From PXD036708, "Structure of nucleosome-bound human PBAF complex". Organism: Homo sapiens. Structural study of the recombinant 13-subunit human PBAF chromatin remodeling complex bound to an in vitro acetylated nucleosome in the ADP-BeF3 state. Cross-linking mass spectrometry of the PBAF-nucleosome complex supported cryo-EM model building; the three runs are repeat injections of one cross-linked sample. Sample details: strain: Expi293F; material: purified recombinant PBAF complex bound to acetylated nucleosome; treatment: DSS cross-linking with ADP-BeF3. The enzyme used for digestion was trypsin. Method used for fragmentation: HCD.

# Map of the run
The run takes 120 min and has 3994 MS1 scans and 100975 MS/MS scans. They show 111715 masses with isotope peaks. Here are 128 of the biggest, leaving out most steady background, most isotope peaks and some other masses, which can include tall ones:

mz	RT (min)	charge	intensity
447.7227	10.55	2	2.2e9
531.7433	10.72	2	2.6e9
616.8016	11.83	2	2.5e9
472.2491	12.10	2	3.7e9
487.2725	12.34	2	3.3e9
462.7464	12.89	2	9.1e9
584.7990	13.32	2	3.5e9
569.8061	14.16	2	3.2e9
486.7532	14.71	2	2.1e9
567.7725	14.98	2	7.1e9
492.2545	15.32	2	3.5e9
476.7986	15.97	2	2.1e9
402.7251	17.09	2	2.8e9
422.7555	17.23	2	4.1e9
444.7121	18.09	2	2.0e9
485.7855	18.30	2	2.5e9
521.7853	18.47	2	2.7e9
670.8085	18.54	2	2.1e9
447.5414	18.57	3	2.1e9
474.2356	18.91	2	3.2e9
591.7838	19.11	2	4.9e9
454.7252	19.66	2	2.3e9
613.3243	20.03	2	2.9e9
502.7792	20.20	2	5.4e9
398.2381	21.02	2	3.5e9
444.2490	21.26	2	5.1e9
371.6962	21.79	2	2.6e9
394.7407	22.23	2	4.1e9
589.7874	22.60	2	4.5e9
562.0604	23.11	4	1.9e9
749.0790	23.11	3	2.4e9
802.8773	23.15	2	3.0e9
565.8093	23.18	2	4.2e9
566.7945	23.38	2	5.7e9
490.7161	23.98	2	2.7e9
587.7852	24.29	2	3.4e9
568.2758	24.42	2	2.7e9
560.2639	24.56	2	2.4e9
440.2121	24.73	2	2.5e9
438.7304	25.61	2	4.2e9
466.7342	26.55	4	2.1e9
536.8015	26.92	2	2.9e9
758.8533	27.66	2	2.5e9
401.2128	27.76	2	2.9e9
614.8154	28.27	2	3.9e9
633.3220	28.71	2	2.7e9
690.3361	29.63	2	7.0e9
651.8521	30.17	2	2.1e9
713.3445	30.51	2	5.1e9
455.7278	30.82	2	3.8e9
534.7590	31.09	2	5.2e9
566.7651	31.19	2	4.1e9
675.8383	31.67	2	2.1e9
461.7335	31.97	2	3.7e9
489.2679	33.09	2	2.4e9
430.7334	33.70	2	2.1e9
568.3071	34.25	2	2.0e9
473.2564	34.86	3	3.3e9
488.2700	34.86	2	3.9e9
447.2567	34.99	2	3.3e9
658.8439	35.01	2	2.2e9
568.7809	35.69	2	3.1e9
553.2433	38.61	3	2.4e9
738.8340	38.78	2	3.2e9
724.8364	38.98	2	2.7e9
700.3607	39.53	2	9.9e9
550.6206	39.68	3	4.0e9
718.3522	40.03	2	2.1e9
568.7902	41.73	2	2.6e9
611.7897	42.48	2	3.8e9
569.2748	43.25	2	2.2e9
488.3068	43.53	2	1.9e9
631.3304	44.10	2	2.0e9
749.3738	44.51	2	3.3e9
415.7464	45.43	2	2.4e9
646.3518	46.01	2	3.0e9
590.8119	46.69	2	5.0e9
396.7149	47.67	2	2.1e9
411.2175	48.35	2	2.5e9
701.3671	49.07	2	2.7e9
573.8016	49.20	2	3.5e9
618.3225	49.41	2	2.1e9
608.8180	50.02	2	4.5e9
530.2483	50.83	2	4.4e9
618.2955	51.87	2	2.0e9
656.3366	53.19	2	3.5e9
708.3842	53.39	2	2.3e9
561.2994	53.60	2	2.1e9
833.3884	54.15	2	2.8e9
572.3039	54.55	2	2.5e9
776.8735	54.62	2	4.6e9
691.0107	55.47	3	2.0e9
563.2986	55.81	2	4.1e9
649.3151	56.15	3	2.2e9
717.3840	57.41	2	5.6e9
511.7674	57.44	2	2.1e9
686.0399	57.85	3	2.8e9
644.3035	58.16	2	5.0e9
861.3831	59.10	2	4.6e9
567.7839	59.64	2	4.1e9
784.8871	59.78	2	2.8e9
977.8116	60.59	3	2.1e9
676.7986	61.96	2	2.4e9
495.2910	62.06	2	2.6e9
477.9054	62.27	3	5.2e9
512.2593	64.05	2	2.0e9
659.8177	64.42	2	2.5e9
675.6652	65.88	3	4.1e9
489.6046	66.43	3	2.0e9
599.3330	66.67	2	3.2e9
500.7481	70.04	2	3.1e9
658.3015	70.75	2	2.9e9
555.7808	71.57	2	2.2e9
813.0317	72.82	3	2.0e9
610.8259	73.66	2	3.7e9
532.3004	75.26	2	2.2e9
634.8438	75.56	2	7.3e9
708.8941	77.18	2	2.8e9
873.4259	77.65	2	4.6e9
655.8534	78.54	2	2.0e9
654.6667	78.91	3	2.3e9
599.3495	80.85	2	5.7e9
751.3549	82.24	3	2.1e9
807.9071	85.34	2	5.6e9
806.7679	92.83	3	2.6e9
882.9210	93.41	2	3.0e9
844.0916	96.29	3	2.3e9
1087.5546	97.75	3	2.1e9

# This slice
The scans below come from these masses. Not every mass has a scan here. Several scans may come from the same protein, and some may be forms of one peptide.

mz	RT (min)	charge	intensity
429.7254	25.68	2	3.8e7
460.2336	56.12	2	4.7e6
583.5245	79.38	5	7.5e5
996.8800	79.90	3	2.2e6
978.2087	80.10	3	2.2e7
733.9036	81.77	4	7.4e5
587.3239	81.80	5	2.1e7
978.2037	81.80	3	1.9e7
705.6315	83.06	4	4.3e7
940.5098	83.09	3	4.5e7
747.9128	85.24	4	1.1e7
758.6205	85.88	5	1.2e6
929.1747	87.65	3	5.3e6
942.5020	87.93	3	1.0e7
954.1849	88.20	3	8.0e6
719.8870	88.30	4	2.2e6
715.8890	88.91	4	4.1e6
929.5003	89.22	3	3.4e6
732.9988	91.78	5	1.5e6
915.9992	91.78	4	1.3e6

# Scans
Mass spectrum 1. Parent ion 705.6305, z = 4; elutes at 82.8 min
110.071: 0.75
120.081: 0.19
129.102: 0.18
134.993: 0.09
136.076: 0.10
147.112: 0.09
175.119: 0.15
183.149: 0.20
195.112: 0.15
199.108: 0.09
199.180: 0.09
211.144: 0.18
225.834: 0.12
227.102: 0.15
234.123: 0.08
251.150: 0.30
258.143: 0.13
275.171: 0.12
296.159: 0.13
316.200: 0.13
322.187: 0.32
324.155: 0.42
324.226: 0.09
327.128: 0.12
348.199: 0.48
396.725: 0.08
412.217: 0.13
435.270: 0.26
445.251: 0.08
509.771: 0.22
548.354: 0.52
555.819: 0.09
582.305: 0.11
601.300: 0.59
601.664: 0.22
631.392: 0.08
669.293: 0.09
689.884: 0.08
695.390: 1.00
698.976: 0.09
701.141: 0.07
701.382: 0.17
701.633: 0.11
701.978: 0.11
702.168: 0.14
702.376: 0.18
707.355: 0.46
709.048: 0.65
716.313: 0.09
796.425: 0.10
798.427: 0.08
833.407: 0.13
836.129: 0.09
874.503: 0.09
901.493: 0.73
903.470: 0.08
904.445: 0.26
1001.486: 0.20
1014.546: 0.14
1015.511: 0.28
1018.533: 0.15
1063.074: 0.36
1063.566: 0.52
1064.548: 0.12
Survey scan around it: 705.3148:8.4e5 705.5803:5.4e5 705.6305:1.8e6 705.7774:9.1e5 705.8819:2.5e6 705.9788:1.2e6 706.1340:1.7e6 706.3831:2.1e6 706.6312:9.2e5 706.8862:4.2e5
Labelled peaks:
147.112,y1
275.171,y2
1015.511,y9
796.425,y14 2+
901.493,y16 2+
1014.546,y18 2+
1063.074,y19 2+
709.048,y19 3+
251.150,b2
322.187,b3
435.270,b4
548.354,b5
695.390,b6
348.199,b6 2+
396.725,b7 2+
445.251,b8 2+
1018.533,b9
509.771,b9 2+
129.102,y1-H2O
258.143,y2-NH3
631.392,b6-CH4SO
701.382,precursor-NH3 4+
183.149,int PI-CO
195.112,int PP
199.108,int PE-CO
211.144,int PI
227.102,int PE
324.155,int PPE
324.226,int PII
327.128,int DPN
110.071,imm(H)
701.633,precursor-NH3 4+ isotope
Top candidate: LHALLM[+15.9949]PPEPIIINHVISVDPNDQK
Conf.: very strong

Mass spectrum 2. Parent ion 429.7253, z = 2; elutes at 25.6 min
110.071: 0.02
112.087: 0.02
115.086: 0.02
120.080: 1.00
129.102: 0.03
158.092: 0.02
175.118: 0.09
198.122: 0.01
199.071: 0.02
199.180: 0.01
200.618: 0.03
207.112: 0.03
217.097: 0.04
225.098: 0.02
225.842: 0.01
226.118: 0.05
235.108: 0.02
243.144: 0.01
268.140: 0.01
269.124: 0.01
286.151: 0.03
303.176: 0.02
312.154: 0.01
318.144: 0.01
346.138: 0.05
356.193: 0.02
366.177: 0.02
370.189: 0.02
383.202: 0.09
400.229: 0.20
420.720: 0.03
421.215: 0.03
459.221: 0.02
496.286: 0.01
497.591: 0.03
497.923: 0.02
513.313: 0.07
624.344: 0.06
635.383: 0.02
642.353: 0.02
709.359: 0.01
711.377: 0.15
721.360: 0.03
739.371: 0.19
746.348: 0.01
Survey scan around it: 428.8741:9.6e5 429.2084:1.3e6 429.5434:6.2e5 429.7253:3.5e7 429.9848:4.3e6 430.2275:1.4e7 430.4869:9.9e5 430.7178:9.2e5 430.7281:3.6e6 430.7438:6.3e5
Labelled peaks:
175.118,y1
303.176,y2
400.229,y3
513.313,y4
624.344,y5
711.377,y6
356.193,y6 2+
235.108,b2
346.138,b3
459.221,b4
158.092,y1-NH3
286.151,y2-NH3
383.202,y3-NH3
496.286,y4-NH3
217.097,b2-H2O
207.112,a2
318.144,a3
420.720,precursor-H2O 2+
421.215,precursor-NH3 2+
198.122,int PQ-CO
199.071,int SE[-18.0106]
226.118,int PQ
312.154,int SE[-18.0106]I
112.087,imm(R-NH3)
120.080,imm(F)
Top candidate: FSE[-18.0106]IPQR
Conf.: weak
Other contenders: FS[-18.0106]EIPQR - weak

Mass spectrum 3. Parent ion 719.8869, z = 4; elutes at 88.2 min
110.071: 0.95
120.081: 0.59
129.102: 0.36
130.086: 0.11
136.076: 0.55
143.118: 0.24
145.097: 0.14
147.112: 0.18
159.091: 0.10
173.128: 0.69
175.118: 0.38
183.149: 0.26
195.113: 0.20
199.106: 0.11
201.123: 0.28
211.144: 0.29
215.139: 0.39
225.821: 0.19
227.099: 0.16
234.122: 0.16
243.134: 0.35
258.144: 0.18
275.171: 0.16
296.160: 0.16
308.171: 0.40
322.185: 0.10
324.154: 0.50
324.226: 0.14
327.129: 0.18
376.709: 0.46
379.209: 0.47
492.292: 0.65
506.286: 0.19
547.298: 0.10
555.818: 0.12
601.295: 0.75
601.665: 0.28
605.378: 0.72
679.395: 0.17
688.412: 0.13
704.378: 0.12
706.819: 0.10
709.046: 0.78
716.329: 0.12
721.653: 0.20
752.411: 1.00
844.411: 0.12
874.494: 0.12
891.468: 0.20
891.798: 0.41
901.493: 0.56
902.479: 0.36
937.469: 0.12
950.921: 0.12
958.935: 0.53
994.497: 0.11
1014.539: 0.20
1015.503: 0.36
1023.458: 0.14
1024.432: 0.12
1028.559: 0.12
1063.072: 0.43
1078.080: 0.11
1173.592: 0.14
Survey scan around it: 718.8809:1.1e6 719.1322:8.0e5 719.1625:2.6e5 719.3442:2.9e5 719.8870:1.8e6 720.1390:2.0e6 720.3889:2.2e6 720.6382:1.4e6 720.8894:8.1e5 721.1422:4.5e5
Compared with scan 1, the neutral mass is about 57.03 Da heavier. Recurring here: scan 1's y1, y2, y9, y16 2+, y18 2+, y19 2+ and y19 3+. Moved by the same mass: that scan's b2 to 308.171, b3 to 379.209, b4 to 492.292, b5 to 605.378, b6 to 752.411.
Labelled peaks:
147.112,y1
275.171,y2
601.295,y5
1015.503,y9
901.493,y16 2+
1014.539,y18 2+
1063.072,y19 2+
709.046,y19 3+
308.171,b2
379.209,b3
492.292,b4
605.378,b5
752.411,b6
376.709,b6 2+
129.102,y1-H2O
130.086,y1-NH3
258.144,y2-NH3
688.412,b6-CH4SO
143.118,a1
173.128,int IS-CO
183.149,int PI-CO
195.113,int PP
201.123,int IS
211.144,int PI
322.185,int HAL
324.154,int PPE
324.226,int PII
327.129,int DPN
110.071,imm(H)
Top candidate: [+57.0215]-LHALLM[+15.9949]PPEPIIINHVISVDPNDQK
Conf.: weak
Other contenders: LH[+57.0215]ALLM[+15.9949]PPEPIIINHVISVDPNDQK - very weak

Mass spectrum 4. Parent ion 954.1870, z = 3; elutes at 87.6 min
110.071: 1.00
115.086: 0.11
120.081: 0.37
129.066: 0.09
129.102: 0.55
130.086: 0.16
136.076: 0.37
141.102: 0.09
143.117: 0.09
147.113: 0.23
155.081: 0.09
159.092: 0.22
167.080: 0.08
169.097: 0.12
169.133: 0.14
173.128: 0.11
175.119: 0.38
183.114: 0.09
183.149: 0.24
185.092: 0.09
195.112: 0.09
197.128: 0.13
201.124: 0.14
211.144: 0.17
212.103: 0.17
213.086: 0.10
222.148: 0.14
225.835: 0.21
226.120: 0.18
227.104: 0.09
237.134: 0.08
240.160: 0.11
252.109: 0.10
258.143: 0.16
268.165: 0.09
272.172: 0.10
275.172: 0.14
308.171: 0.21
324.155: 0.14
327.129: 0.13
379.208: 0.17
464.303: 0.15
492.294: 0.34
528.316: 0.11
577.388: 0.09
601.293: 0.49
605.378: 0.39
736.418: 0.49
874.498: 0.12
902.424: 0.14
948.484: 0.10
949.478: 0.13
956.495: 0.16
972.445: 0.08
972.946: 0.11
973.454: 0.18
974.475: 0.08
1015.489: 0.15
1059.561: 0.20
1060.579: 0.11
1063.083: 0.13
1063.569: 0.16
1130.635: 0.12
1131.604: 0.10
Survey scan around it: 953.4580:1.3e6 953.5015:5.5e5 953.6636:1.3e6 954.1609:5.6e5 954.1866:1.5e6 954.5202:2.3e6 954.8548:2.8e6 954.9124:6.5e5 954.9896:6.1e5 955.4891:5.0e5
Labelled peaks:
147.113,y1
275.172,y2
601.293,y5
902.424,y8
1063.083,y19 2+
308.171,b2
379.208,b3
492.294,b4
605.378,b5
736.418,b6
1059.561,b9
1130.635,b20 2+
129.102,y1-H2O
130.086,y1-NH3
258.143,y2-NH3
143.117,a1
324.155,int PPE
327.129,int DPN
110.071,imm(H)
Top candidate: [+57.0215]-LHALLMPPEPIIINHVISVDPNDQK
Conf.: very weak
Other contenders: LH[+57.0215]ALLMPPEPIIINHVISVDPNDQK - very weak

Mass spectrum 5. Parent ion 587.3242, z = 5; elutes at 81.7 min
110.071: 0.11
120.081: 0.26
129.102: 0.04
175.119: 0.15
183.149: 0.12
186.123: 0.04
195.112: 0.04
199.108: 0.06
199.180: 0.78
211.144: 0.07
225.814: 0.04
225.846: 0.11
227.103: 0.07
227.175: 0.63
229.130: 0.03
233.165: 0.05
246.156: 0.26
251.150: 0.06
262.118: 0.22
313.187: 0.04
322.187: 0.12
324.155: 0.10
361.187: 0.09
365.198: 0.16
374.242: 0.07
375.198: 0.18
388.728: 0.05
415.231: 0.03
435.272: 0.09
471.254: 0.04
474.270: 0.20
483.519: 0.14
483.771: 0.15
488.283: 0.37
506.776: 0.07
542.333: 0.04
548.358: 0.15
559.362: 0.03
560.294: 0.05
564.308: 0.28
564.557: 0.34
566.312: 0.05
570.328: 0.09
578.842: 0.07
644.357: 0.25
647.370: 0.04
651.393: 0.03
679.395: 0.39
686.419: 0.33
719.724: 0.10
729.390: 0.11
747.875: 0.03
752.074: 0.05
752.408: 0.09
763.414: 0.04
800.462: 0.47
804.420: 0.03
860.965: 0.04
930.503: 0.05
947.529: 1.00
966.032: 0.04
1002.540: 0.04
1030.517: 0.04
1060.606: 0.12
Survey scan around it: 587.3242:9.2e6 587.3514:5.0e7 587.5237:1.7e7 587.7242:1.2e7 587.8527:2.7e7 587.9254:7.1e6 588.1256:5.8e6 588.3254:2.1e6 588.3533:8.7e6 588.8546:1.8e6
Compared with scan 1, the neutral mass is about 113.09 Da heavier. Shared peaks include that scan's b2, b3, b4 and b5.
Labelled peaks:
729.390,y6
365.198,y6 2+
1030.517,y9
747.875,y13 2+
804.420,y14 2+
860.965,y15 2+
966.032,y17 2+
644.357,y17 3+
719.724,y19 3+
752.074,y20 3+
251.150,b2
322.187,b3
435.272,b4
548.358,b5
679.395,b6
388.728,b7 2+
1002.540,b9
129.102,y1-H2O
324.155,int PPE
110.071,imm(H)
752.408,y20 3+ isotope
Top candidate: LHALLMPPEPIIIN[+0.9840]HVISVDPNDQKK
Conf.: strong

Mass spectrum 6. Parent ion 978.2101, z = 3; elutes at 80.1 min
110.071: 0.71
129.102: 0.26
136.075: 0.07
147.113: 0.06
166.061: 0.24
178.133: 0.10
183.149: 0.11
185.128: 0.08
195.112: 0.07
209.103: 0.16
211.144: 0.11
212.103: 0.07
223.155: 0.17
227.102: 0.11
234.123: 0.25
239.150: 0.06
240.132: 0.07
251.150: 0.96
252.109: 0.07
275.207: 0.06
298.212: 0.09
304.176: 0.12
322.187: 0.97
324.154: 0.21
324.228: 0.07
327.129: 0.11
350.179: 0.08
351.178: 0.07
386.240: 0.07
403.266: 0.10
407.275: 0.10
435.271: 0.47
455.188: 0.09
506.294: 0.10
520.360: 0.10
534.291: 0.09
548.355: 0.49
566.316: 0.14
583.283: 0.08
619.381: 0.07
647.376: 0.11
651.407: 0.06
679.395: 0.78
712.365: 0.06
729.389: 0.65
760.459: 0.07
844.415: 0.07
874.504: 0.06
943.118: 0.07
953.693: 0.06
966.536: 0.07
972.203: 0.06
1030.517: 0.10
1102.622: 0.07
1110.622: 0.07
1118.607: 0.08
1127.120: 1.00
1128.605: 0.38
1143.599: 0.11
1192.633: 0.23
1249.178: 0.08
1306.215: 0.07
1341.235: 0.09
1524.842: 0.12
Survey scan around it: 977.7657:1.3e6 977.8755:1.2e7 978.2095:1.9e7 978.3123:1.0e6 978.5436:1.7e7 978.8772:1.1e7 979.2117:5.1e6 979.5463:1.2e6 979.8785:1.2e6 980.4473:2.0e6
Labelled peaks:
147.113,y1
275.207,y2
403.266,y3
729.389,y6
844.415,y7
1030.517,y9
1143.599,y10
1127.120,y20 2+
1192.633,y21 2+
1249.178,y22 2+
1341.235,y24 2+
251.150,b2
322.187,b3
435.271,b4
548.355,b5
679.395,b6
129.102,y1-H2O
386.240,y3-NH3
712.365,y6-NH3
1118.607,y20-NH3 2+
304.176,b3-H2O
223.155,a2
407.275,a4
520.360,a5
972.203,precursor-NH3 3+
183.149,int PI-CO
185.128,int AL
195.112,int PP
209.103,int HA
211.144,int PI
212.103,int PN
227.102,int PE
252.109,int NH
298.212,int ALL
324.154,int PPE
324.228,int PII
327.129,int DPN
351.178,int NHV
455.188,int PNDQ
534.291,int PPEPI
583.283,int PNDQK
647.376,int PPEPII
110.071,imm(H)
Top candidate: LHALLMPPEPIIINHVISVDPNDQKK via the M+1 peak
Conf.: strong

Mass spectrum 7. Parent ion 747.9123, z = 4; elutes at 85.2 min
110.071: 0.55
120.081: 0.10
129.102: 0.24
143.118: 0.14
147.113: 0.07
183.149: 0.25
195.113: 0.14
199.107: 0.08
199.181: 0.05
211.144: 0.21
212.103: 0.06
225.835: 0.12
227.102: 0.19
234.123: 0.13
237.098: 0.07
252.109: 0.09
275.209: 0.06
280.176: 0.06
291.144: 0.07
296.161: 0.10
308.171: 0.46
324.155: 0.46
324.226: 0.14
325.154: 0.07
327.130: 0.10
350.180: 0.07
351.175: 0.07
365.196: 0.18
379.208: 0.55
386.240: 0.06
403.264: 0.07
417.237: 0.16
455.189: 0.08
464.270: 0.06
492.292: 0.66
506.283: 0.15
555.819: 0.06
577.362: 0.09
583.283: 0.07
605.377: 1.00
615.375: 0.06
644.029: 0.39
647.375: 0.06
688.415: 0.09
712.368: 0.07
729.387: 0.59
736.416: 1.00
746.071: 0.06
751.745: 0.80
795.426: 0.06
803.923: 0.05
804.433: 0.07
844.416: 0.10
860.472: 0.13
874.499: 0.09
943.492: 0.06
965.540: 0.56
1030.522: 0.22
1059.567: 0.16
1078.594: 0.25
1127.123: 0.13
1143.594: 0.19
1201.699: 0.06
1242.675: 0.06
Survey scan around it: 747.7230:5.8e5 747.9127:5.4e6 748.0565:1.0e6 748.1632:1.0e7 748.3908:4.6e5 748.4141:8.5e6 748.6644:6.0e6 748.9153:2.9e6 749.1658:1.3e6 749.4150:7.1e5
Against scan 5, this peptide measures about 56.04 Da heavier. The peaks in common include that scan's y6, y6 2+ and y9.
Labelled peaks:
147.113,y1
275.209,y2
403.264,y3
729.387,y6
365.196,y6 2+
844.416,y7
943.492,y8
1030.522,y9
1143.594,y10
1242.675,y11
803.923,y14 2+
860.472,y15 2+
965.540,y17 2+
644.029,y17 3+
1078.594,y19 2+
1127.123,y20 2+
751.745,y20 3+
795.426,y21 3+
308.171,b2
379.208,b3
492.292,b4
605.377,b5
736.416,b6
417.237,b7 2+
1059.567,b9
129.102,y1-H2O
386.240,y3-NH3
712.368,y6-NH3
143.118,a1
280.176,a2
183.149,int PI-CO
195.113,int PP
199.107,int PE-CO
211.144,int PI
212.103,int PN
227.102,int PE
252.109,int NH
324.155,int PPE
324.226,int PII
327.130,int DPN
351.175,int NHV
455.189,int PNDQ
583.283,int PNDQK
647.375,int PPEPII
688.415,int PIIINH
110.071,imm(H)
Top candidate: [+57.0215]-LHALLMPPEPIIINHVISVDPNDQKK
Conf.: weak
Other contenders: LH[+57.0215]ALLMPPEPIIINHVISVDPNDQKK - very weak

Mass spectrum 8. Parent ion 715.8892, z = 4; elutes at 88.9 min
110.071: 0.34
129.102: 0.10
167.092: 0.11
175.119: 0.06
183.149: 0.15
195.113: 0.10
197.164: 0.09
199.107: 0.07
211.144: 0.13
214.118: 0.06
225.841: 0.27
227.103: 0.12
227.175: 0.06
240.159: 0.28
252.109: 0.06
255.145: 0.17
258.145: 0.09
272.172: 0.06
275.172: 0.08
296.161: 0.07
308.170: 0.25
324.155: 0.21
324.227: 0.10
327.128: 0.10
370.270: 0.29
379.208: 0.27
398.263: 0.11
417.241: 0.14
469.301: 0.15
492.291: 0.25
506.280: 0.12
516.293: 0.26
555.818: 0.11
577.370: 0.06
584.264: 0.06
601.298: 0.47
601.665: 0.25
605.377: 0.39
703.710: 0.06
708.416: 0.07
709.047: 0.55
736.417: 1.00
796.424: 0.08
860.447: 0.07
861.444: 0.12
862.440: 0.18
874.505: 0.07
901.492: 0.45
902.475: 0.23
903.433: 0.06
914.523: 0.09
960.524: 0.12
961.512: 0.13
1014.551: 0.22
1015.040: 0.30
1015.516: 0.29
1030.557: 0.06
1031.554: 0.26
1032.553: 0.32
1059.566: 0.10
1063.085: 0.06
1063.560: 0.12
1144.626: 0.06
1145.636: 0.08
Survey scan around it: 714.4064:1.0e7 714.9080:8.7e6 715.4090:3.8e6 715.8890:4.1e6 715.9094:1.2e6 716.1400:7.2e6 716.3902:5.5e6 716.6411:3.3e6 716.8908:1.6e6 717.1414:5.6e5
Labelled peaks:
275.172,y2
601.298,y5
1015.516,y9
796.424,y14 2+
901.492,y16 2+
1014.551,y18 2+
1063.085,y19 2+
709.047,y19 3+
308.170,b2
379.208,b3
492.291,b4
605.377,b5
736.417,b6
417.241,b7 2+
1059.566,b9
129.102,y1-H2O
258.145,y2-NH3
584.264,y5-NH3
914.523,b16-H2O 2+
183.149,int PI-CO
195.113,int PP
199.107,int PE-CO
211.144,int PI
227.103,int PE
227.175,int LL
252.109,int NH
324.155,int PPE
324.227,int PII
327.128,int DPN
110.071,imm(H)
Top candidate: [+57.0215]-LHALLMPPEPIIINHVISVDPNDQK
Conf.: very weak
Other contenders: LH[+57.0215]ALLMPPEPIIINHVISVDPNDQK - very weak

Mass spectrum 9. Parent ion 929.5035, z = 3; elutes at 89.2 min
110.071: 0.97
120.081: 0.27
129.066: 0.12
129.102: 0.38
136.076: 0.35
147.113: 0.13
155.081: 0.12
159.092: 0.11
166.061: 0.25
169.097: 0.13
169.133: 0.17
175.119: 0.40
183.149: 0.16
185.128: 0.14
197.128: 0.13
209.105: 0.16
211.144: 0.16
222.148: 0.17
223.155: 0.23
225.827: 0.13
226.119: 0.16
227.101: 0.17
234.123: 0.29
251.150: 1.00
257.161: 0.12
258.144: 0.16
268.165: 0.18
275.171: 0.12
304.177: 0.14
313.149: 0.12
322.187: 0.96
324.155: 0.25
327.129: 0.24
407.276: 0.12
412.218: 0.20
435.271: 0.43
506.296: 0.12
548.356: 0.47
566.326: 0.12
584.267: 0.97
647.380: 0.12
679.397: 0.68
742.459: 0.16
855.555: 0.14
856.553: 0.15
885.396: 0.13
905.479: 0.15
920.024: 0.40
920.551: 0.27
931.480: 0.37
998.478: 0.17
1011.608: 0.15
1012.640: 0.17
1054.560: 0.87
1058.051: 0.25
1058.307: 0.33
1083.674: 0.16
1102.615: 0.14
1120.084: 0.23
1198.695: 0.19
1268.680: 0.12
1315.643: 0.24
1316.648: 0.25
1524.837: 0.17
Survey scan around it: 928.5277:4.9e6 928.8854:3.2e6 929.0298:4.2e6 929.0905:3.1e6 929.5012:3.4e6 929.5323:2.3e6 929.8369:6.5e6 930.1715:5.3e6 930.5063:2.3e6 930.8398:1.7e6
Labelled peaks:
147.113,y1
275.171,y2
584.267,y5
885.396,y8
998.478,y9
1054.560,y19 2+
1120.084,y20 2+
1268.680,y23 2+
251.150,b2
322.187,b3
435.271,b4
548.356,b5
679.397,b6
129.102,y1-H2O
257.161,y2-H2O
258.144,y2-NH3
304.177,b3-H2O
223.155,a2
407.276,a4
183.149,int PI-CO
185.128,int AL
209.105,int HA
211.144,int PI
227.101,int PE
324.155,int PPE
647.380,int PPEPII
110.071,imm(H)
Top candidate: LHALLMPPEPIIINHVISVDPN[-17.0265]DQK
Conf.: weak

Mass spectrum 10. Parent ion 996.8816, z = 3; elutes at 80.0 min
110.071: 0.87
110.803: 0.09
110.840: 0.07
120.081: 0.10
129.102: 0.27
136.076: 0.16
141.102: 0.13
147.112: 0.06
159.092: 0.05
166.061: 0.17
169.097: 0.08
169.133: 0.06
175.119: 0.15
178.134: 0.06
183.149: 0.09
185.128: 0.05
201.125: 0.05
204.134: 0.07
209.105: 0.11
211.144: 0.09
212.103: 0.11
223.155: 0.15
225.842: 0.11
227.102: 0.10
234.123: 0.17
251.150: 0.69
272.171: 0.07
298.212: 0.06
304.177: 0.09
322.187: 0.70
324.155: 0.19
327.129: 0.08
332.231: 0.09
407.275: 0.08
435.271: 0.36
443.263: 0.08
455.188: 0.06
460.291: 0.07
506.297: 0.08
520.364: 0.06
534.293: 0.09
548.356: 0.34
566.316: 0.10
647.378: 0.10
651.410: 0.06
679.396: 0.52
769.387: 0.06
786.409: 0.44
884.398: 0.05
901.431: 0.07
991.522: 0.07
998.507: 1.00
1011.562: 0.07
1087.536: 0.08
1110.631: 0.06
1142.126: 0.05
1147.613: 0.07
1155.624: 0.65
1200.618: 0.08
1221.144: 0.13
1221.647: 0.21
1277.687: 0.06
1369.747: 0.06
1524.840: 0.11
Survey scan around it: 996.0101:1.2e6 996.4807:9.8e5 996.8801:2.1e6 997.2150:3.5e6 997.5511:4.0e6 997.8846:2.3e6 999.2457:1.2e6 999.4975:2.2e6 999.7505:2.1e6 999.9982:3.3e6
Labelled peaks:
147.112,y1
332.231,y2
460.291,y3
786.409,y6
901.431,y7
1087.536,y9
1200.618,y10
1155.624,y20 2+
1221.144,y21 2+
1277.687,y22 2+
1369.747,y24 2+
251.150,b2
322.187,b3
435.271,b4
548.356,b5
679.396,b6
129.102,y1-H2O
443.263,y3-NH3
769.387,y6-NH3
304.177,b3-H2O
1142.126,b21-NH3 2+
223.155,a2
407.275,a4
520.364,a5
183.149,int PI-CO
185.128,int AL
201.125,int IS
209.105,int HA
211.144,int PI
212.103,int PN
227.102,int PE
298.212,int ALL
324.155,int PPE
327.129,int DPN
455.188,int PNDQ
534.293,int PPEPI
647.378,int PPEPII
110.071,imm(H)
1221.647,y21 2+ isotope
Top candidate: LHALLMPPEPIIINHVISVDPNDQK[+57.0215]K
Conf.: weak

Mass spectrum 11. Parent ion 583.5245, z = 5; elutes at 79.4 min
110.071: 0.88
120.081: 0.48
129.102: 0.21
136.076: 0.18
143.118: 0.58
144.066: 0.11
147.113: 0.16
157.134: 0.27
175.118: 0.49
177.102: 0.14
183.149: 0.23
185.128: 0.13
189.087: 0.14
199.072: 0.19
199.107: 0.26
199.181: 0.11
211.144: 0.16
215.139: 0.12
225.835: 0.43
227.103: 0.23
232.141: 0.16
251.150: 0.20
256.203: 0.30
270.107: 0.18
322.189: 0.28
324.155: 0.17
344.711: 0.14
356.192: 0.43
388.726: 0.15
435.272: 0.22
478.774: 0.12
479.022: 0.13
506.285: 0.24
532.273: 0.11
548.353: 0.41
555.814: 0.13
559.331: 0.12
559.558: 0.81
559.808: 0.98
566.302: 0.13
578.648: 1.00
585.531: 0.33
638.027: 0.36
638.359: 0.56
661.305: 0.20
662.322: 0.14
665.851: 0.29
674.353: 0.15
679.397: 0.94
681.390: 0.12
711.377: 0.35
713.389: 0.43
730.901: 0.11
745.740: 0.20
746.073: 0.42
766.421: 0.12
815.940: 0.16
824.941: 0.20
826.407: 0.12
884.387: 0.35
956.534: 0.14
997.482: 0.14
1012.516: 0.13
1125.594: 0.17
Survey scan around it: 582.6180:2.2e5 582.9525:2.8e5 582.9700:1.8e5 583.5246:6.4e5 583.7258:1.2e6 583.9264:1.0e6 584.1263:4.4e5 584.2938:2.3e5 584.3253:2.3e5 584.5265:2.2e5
Labelled peaks:
147.113,y1
711.377,y6
356.192,y6 2+
826.407,y7
1012.516,y9
1125.594,y10
956.534,y17 2+
638.027,y17 3+
713.389,y19 3+
745.740,y20 3+
251.150,b2
322.189,b3
435.272,b4
548.353,b5
679.397,b6
388.726,b7 2+
129.102,y1-H2O
324.155,int PPE
110.071,imm(H)
638.359,y17 3+ isotope
746.073,y20 3+ isotope
Top candidate: LHALLMPPEPIIINHVISVDPND[-18.0106]QKK
Conf.: very weak

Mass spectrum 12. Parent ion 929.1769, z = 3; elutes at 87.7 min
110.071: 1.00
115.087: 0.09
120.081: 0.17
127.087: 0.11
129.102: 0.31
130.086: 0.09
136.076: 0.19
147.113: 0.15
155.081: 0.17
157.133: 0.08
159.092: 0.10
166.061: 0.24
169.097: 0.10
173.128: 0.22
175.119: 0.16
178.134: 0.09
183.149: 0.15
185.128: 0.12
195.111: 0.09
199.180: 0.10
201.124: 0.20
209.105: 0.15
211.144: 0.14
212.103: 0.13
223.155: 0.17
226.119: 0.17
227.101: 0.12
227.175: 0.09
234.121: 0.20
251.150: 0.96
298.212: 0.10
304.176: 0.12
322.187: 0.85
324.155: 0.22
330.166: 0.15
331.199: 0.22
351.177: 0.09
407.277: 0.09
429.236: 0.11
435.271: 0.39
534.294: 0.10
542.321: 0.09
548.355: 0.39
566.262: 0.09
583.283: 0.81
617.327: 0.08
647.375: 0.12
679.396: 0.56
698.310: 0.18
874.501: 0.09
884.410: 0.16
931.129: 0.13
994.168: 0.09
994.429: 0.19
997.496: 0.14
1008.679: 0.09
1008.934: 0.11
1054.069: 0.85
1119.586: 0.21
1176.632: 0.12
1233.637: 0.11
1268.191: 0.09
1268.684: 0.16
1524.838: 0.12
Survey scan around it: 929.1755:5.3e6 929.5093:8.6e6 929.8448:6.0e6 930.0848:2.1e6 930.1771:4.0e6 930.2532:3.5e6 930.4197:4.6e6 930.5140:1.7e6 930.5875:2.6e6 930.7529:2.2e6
Labelled peaks:
147.113,y1
583.283,y5
698.310,y6
884.410,y8
997.496,y9
1054.069,y19 2+
1119.586,y20 2+
1268.191,y23 2+
251.150,b2
322.187,b3
435.271,b4
548.355,b5
679.396,b6
129.102,y1-H2O
130.086,y1-NH3
566.262,y5-NH3
304.176,b3-H2O
331.199,b6-H2O 2+
223.155,a2
407.277,a4
157.133,int AL-CO
173.128,int IS-CO
183.149,int PI-CO
185.128,int AL
195.111,int PP
199.180,int LL-CO
201.124,int IS
209.105,int HA
211.144,int PI
212.103,int PN
227.101,int PE
227.175,int LL
298.212,int ALL
324.155,int PPE
351.177,int NHV
534.294,int PPEPI
647.375,int PPEPII
110.071,imm(H)
1268.684,y23 2+ isotope
Top candidate: LHALLMPPEPIIINHVISVDPND[-18.0106]QK
Conf.: very weak

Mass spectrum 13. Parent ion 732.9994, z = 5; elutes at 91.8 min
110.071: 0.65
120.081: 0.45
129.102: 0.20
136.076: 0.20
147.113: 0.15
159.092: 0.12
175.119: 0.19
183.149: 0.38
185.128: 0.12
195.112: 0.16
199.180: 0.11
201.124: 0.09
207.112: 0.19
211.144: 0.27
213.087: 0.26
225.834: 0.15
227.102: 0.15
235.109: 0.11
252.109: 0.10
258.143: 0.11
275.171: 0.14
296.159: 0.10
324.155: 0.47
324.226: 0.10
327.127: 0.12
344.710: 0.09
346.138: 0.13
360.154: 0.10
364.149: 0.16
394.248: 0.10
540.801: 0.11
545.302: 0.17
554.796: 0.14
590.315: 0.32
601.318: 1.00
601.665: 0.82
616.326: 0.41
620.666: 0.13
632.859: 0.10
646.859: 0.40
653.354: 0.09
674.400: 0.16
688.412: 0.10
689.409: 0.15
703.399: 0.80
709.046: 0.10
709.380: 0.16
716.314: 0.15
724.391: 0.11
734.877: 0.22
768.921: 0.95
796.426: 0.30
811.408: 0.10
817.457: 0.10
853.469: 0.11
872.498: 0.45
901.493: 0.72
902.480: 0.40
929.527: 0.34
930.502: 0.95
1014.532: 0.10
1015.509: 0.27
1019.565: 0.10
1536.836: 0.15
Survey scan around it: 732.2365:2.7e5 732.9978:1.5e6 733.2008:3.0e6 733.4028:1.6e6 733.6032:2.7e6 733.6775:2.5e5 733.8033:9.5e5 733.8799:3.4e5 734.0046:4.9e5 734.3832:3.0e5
Compared with scan 1, this peptide measures about 841.47 Da heavier. Shared peaks include that scan's y1, y2, y9, y14 2+, y16 2+, y18 2+ and y19 3+. Moved by the same mass, divided by the ion's charge: that scan's b6 to 1536.836 (b13 here), b6 2+ to 768.921 (b13 2+ here), b7 2+ to 817.457 (b14 2+ here), b9 2+ to 930.502 (b16 2+ here).
Labelled peaks:
147.113,y1
275.171,y2
716.314,y6
1015.509,y9
796.426,y14 2+
901.493,y16 2+
1014.532,y18 2+
709.046,y19 3+
235.109,b2
364.149,b3
554.796,b9 2+
590.315,b10 2+
646.859,b11 2+
703.399,b12 2+
1536.836,b13
768.921,b13 2+
817.457,b14 2+
545.302,b14 3+
930.502,b16 2+
620.666,b16 3+
129.102,y1-H2O
258.143,y2-NH3
346.138,b3-H2O
207.112,a2
183.149,int IP-CO
185.128,int AL
195.112,int PP
201.124,int IS
211.144,int IP
213.087,int DP
227.102,int PE
252.109,int NH
324.155,int PPE
324.226,int PII
688.412,int PIIINH
110.071,imm(H)
120.081,imm(F)
709.380,y19 3+ isotope
Top candidate: FSEIPQRLHALLMPPEPIIINHVISVDPNDQK
Conf.: strong

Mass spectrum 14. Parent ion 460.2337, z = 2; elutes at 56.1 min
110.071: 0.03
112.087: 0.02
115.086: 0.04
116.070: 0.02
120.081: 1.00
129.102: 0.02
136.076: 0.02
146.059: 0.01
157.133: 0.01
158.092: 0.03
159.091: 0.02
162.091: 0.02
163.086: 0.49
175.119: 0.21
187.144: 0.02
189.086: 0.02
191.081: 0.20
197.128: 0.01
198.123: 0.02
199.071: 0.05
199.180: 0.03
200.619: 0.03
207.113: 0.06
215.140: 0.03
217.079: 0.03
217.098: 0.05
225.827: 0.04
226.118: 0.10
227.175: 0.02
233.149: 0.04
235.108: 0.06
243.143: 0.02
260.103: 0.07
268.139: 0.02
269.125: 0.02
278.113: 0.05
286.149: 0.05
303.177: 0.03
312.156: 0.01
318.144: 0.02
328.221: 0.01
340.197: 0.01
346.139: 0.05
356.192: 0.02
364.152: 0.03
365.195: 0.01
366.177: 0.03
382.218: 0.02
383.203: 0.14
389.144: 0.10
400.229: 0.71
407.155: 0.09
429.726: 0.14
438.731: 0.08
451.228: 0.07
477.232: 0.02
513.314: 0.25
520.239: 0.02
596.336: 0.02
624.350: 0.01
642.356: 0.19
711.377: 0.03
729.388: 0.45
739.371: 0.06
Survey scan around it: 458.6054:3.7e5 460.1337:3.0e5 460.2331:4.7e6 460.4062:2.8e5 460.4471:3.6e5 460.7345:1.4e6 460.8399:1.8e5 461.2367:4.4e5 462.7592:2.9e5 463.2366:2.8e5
Labelled peaks:
175.119,y1
303.177,y2
400.229,y3
513.314,y4
642.356,y5
729.388,y6
365.195,y6 2+
191.081,b1
278.113,b2
407.155,b3
520.239,b4
158.092,y1-NH3
286.149,y2-NH3
382.218,y3-H2O
383.203,y3-NH3
624.350,y5-H2O
711.377,y6-H2O
356.192,y6-H2O 2+
260.103,b2-H2O
389.144,b3-H2O
163.086,a1
451.228,precursor-H2O 2+
198.123,int PQ-CO
226.118,int PQ
112.087,imm(R-NH3)
120.081,imm(F)
Top candidate: [+43.0058]-FSEIPQR
Conf.: strong

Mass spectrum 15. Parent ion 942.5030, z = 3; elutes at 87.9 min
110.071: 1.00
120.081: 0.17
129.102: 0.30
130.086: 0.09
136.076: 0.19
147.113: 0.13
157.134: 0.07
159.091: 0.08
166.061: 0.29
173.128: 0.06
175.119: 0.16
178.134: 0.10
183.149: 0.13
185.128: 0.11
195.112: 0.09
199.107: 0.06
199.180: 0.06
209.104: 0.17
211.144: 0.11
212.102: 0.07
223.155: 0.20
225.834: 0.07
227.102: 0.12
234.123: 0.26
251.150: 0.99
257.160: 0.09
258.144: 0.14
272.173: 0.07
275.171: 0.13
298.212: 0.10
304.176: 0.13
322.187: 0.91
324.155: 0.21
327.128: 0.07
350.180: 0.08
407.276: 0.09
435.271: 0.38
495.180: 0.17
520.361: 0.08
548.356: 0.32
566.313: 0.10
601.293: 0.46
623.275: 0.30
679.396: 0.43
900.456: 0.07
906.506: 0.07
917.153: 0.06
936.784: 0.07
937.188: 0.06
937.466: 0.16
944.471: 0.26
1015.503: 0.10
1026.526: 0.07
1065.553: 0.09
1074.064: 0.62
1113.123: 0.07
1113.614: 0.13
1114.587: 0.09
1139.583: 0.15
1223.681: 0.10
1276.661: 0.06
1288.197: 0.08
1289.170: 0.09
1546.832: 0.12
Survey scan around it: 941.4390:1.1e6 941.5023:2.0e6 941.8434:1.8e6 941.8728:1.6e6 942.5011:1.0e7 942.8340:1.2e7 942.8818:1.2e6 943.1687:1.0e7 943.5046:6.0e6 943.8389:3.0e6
Labelled peaks:
147.113,y1
275.171,y2
601.293,y5
1015.503,y9
1074.064,y19 2+
1139.583,y20 2+
251.150,b2
322.187,b3
435.271,b4
548.356,b5
679.396,b6
129.102,y1-H2O
130.086,y1-NH3
257.160,y2-H2O
258.144,y2-NH3
1065.553,y19-NH3 2+
304.176,b3-H2O
223.155,a2
407.276,a4
520.361,a5
157.134,int AL-CO
183.149,int PI-CO
185.128,int AL
195.112,int PP
209.104,int HA
211.144,int PI
212.102,int PN
298.212,int ALL
327.128,int DPN
110.071,imm(H)
Top candidate: LHALLMPPEPIIINHVISVDPNDQK + a sodium ion in place of a proton (+21.982 Da) (site open)
Conf.: weak

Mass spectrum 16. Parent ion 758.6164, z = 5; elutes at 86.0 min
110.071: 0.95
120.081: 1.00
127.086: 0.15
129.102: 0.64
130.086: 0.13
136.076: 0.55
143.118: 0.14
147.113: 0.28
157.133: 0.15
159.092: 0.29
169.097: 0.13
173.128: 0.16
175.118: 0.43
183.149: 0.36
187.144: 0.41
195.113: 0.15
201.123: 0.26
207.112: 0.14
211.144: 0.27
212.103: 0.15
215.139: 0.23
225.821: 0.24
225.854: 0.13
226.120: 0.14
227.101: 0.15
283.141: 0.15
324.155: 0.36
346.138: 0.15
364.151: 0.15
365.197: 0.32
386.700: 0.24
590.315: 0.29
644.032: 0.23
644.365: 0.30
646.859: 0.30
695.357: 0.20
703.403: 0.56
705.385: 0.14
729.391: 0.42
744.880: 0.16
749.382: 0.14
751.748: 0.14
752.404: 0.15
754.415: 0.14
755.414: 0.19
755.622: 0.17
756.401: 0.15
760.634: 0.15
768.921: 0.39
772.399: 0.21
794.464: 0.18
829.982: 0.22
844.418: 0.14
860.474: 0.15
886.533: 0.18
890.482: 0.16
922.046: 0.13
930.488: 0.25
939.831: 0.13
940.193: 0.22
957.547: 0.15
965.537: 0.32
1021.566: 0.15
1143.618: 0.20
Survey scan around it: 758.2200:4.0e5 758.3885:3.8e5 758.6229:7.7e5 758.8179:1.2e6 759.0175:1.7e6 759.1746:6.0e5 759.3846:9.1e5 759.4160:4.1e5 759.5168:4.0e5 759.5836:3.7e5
Against scan 13, this peptide measures about 128.08 Da heavier. The peaks in common include scan 13's b3, b10 2+, b11 2+, b12 2+, b13 2+, b16 2+ and y1. Moved by the same mass, divided by the ion's charge: that scan's y6 to 844.418 (y7 here), y14 2+ to 860.474 (y15 2+ here), y16 2+ to 965.537 (y17 2+ here), y19 3+ to 751.748 (y20 3+ here).
Labelled peaks:
147.113,y1
729.391,y6
365.197,y6 2+
844.418,y7
860.474,y15 2+
965.537,y17 2+
644.032,y17 3+
751.748,y20 3+
940.193,y25 3+
364.151,b3
590.315,b10 2+
646.859,b11 2+
703.403,b12 2+
768.921,b13 2+
930.488,b16 2+
129.102,y1-H2O
130.086,y1-NH3
346.138,b3-H2O
207.112,a2
173.128,int IS-CO
183.149,int IP-CO
195.113,int PP
201.123,int IS
211.144,int IP
212.103,int PN
226.120,int PQ
227.101,int PE
324.155,int PPE
110.071,imm(H)
120.081,imm(F)
644.365,y17 3+ isotope
Top candidate: FSEIPQRLHALLMPPEPIIINHVISVDPNDQKK
Conf.: strong

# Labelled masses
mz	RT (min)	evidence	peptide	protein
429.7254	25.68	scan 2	FSE[-18.0106]IPQR (site uncertain)	SMARCD1 (or a close relative)
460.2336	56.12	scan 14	[+43.0058]-FSEIPQR	SMARCD1 (or a close relative)
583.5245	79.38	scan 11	LHALLMPPEPIIINHVISVDPND[-18.0106]QKK (only a guess)	SMARCD1, if the peptide is right
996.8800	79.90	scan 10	LHALLMPPEPIIINHVISVDPNDQK[+57.0215]K (only a guess)	SMARCD1, if the peptide is right
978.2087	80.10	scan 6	LHALLMPPEPIIINHVISVDPNDQKK via the M+1 peak	SMARCD1
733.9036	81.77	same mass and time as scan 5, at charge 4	LHALLMPPEPIIIN[+0.9840]HVISVDPNDQKK	SMARCD1
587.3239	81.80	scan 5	LHALLMPPEPIIIN[+0.9840]HVISVDPNDQKK	SMARCD1
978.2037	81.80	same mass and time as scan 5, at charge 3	LHALLMPPEPIIIN[+0.9840]HVISVDPNDQKK	SMARCD1
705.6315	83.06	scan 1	LHALLM[+15.9949]PPEPIIINHVISVDPNDQK	SMARCD1
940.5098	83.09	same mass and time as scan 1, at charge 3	LHALLM[+15.9949]PPEPIIINHVISVDPNDQK	SMARCD1
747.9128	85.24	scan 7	[+57.0215]-LHALLMPPEPIIINHVISVDPNDQKK (uncertain)	SMARCD1, if the peptide is right
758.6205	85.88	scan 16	FSEIPQRLHALLMPPEPIIINHVISVDPNDQKK	SMARCD1
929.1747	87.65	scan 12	LHALLMPPEPIIINHVISVDPND[-18.0106]QK (only a guess)	SMARCD1, if the peptide is right
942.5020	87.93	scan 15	LHALLMPPEPIIINHVISVDPNDQK with a sodium ion in place of a proton (+21.982 Da) (unlocalised) (only a guess)	SMARCD1, if the peptide is right
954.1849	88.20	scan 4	[+57.0215]-LHALLMPPEPIIINHVISVDPNDQK (only a guess)	SMARCD1, if the peptide is right
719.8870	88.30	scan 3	[+57.0215]-LHALLM[+15.9949]PPEPIIINHVISVDPNDQK (uncertain)	SMARCD1, if the peptide is right
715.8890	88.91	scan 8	[+57.0215]-LHALLMPPEPIIINHVISVDPNDQK (only a guess)	SMARCD1, if the peptide is right
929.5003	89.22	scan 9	LHALLMPPEPIIINHVISVDPN[-17.0265]DQK (only a guess)	SMARCD1, if the peptide is right
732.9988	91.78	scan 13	FSEIPQRLHALLMPPEPIIINHVISVDPNDQK	SMARCD1
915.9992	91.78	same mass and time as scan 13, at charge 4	FSEIPQRLHALLMPPEPIIINHVISVDPNDQK	SMARCD1

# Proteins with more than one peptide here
- Scans 1, 2, 5, 6, 13, 14 and 16: 5 peptides of SWI/SNF-related matrix-associated actin-dependent regulator of chromatin subfamily D member 1 (SMARCD1, Q96GM5). These scans cover residues 354-386 of its 515 residues. 1 of the peptides could also come from a close relative. Scans 3, 4, 7, 8, 9, 10, 11, 12 and 15 may belong here too.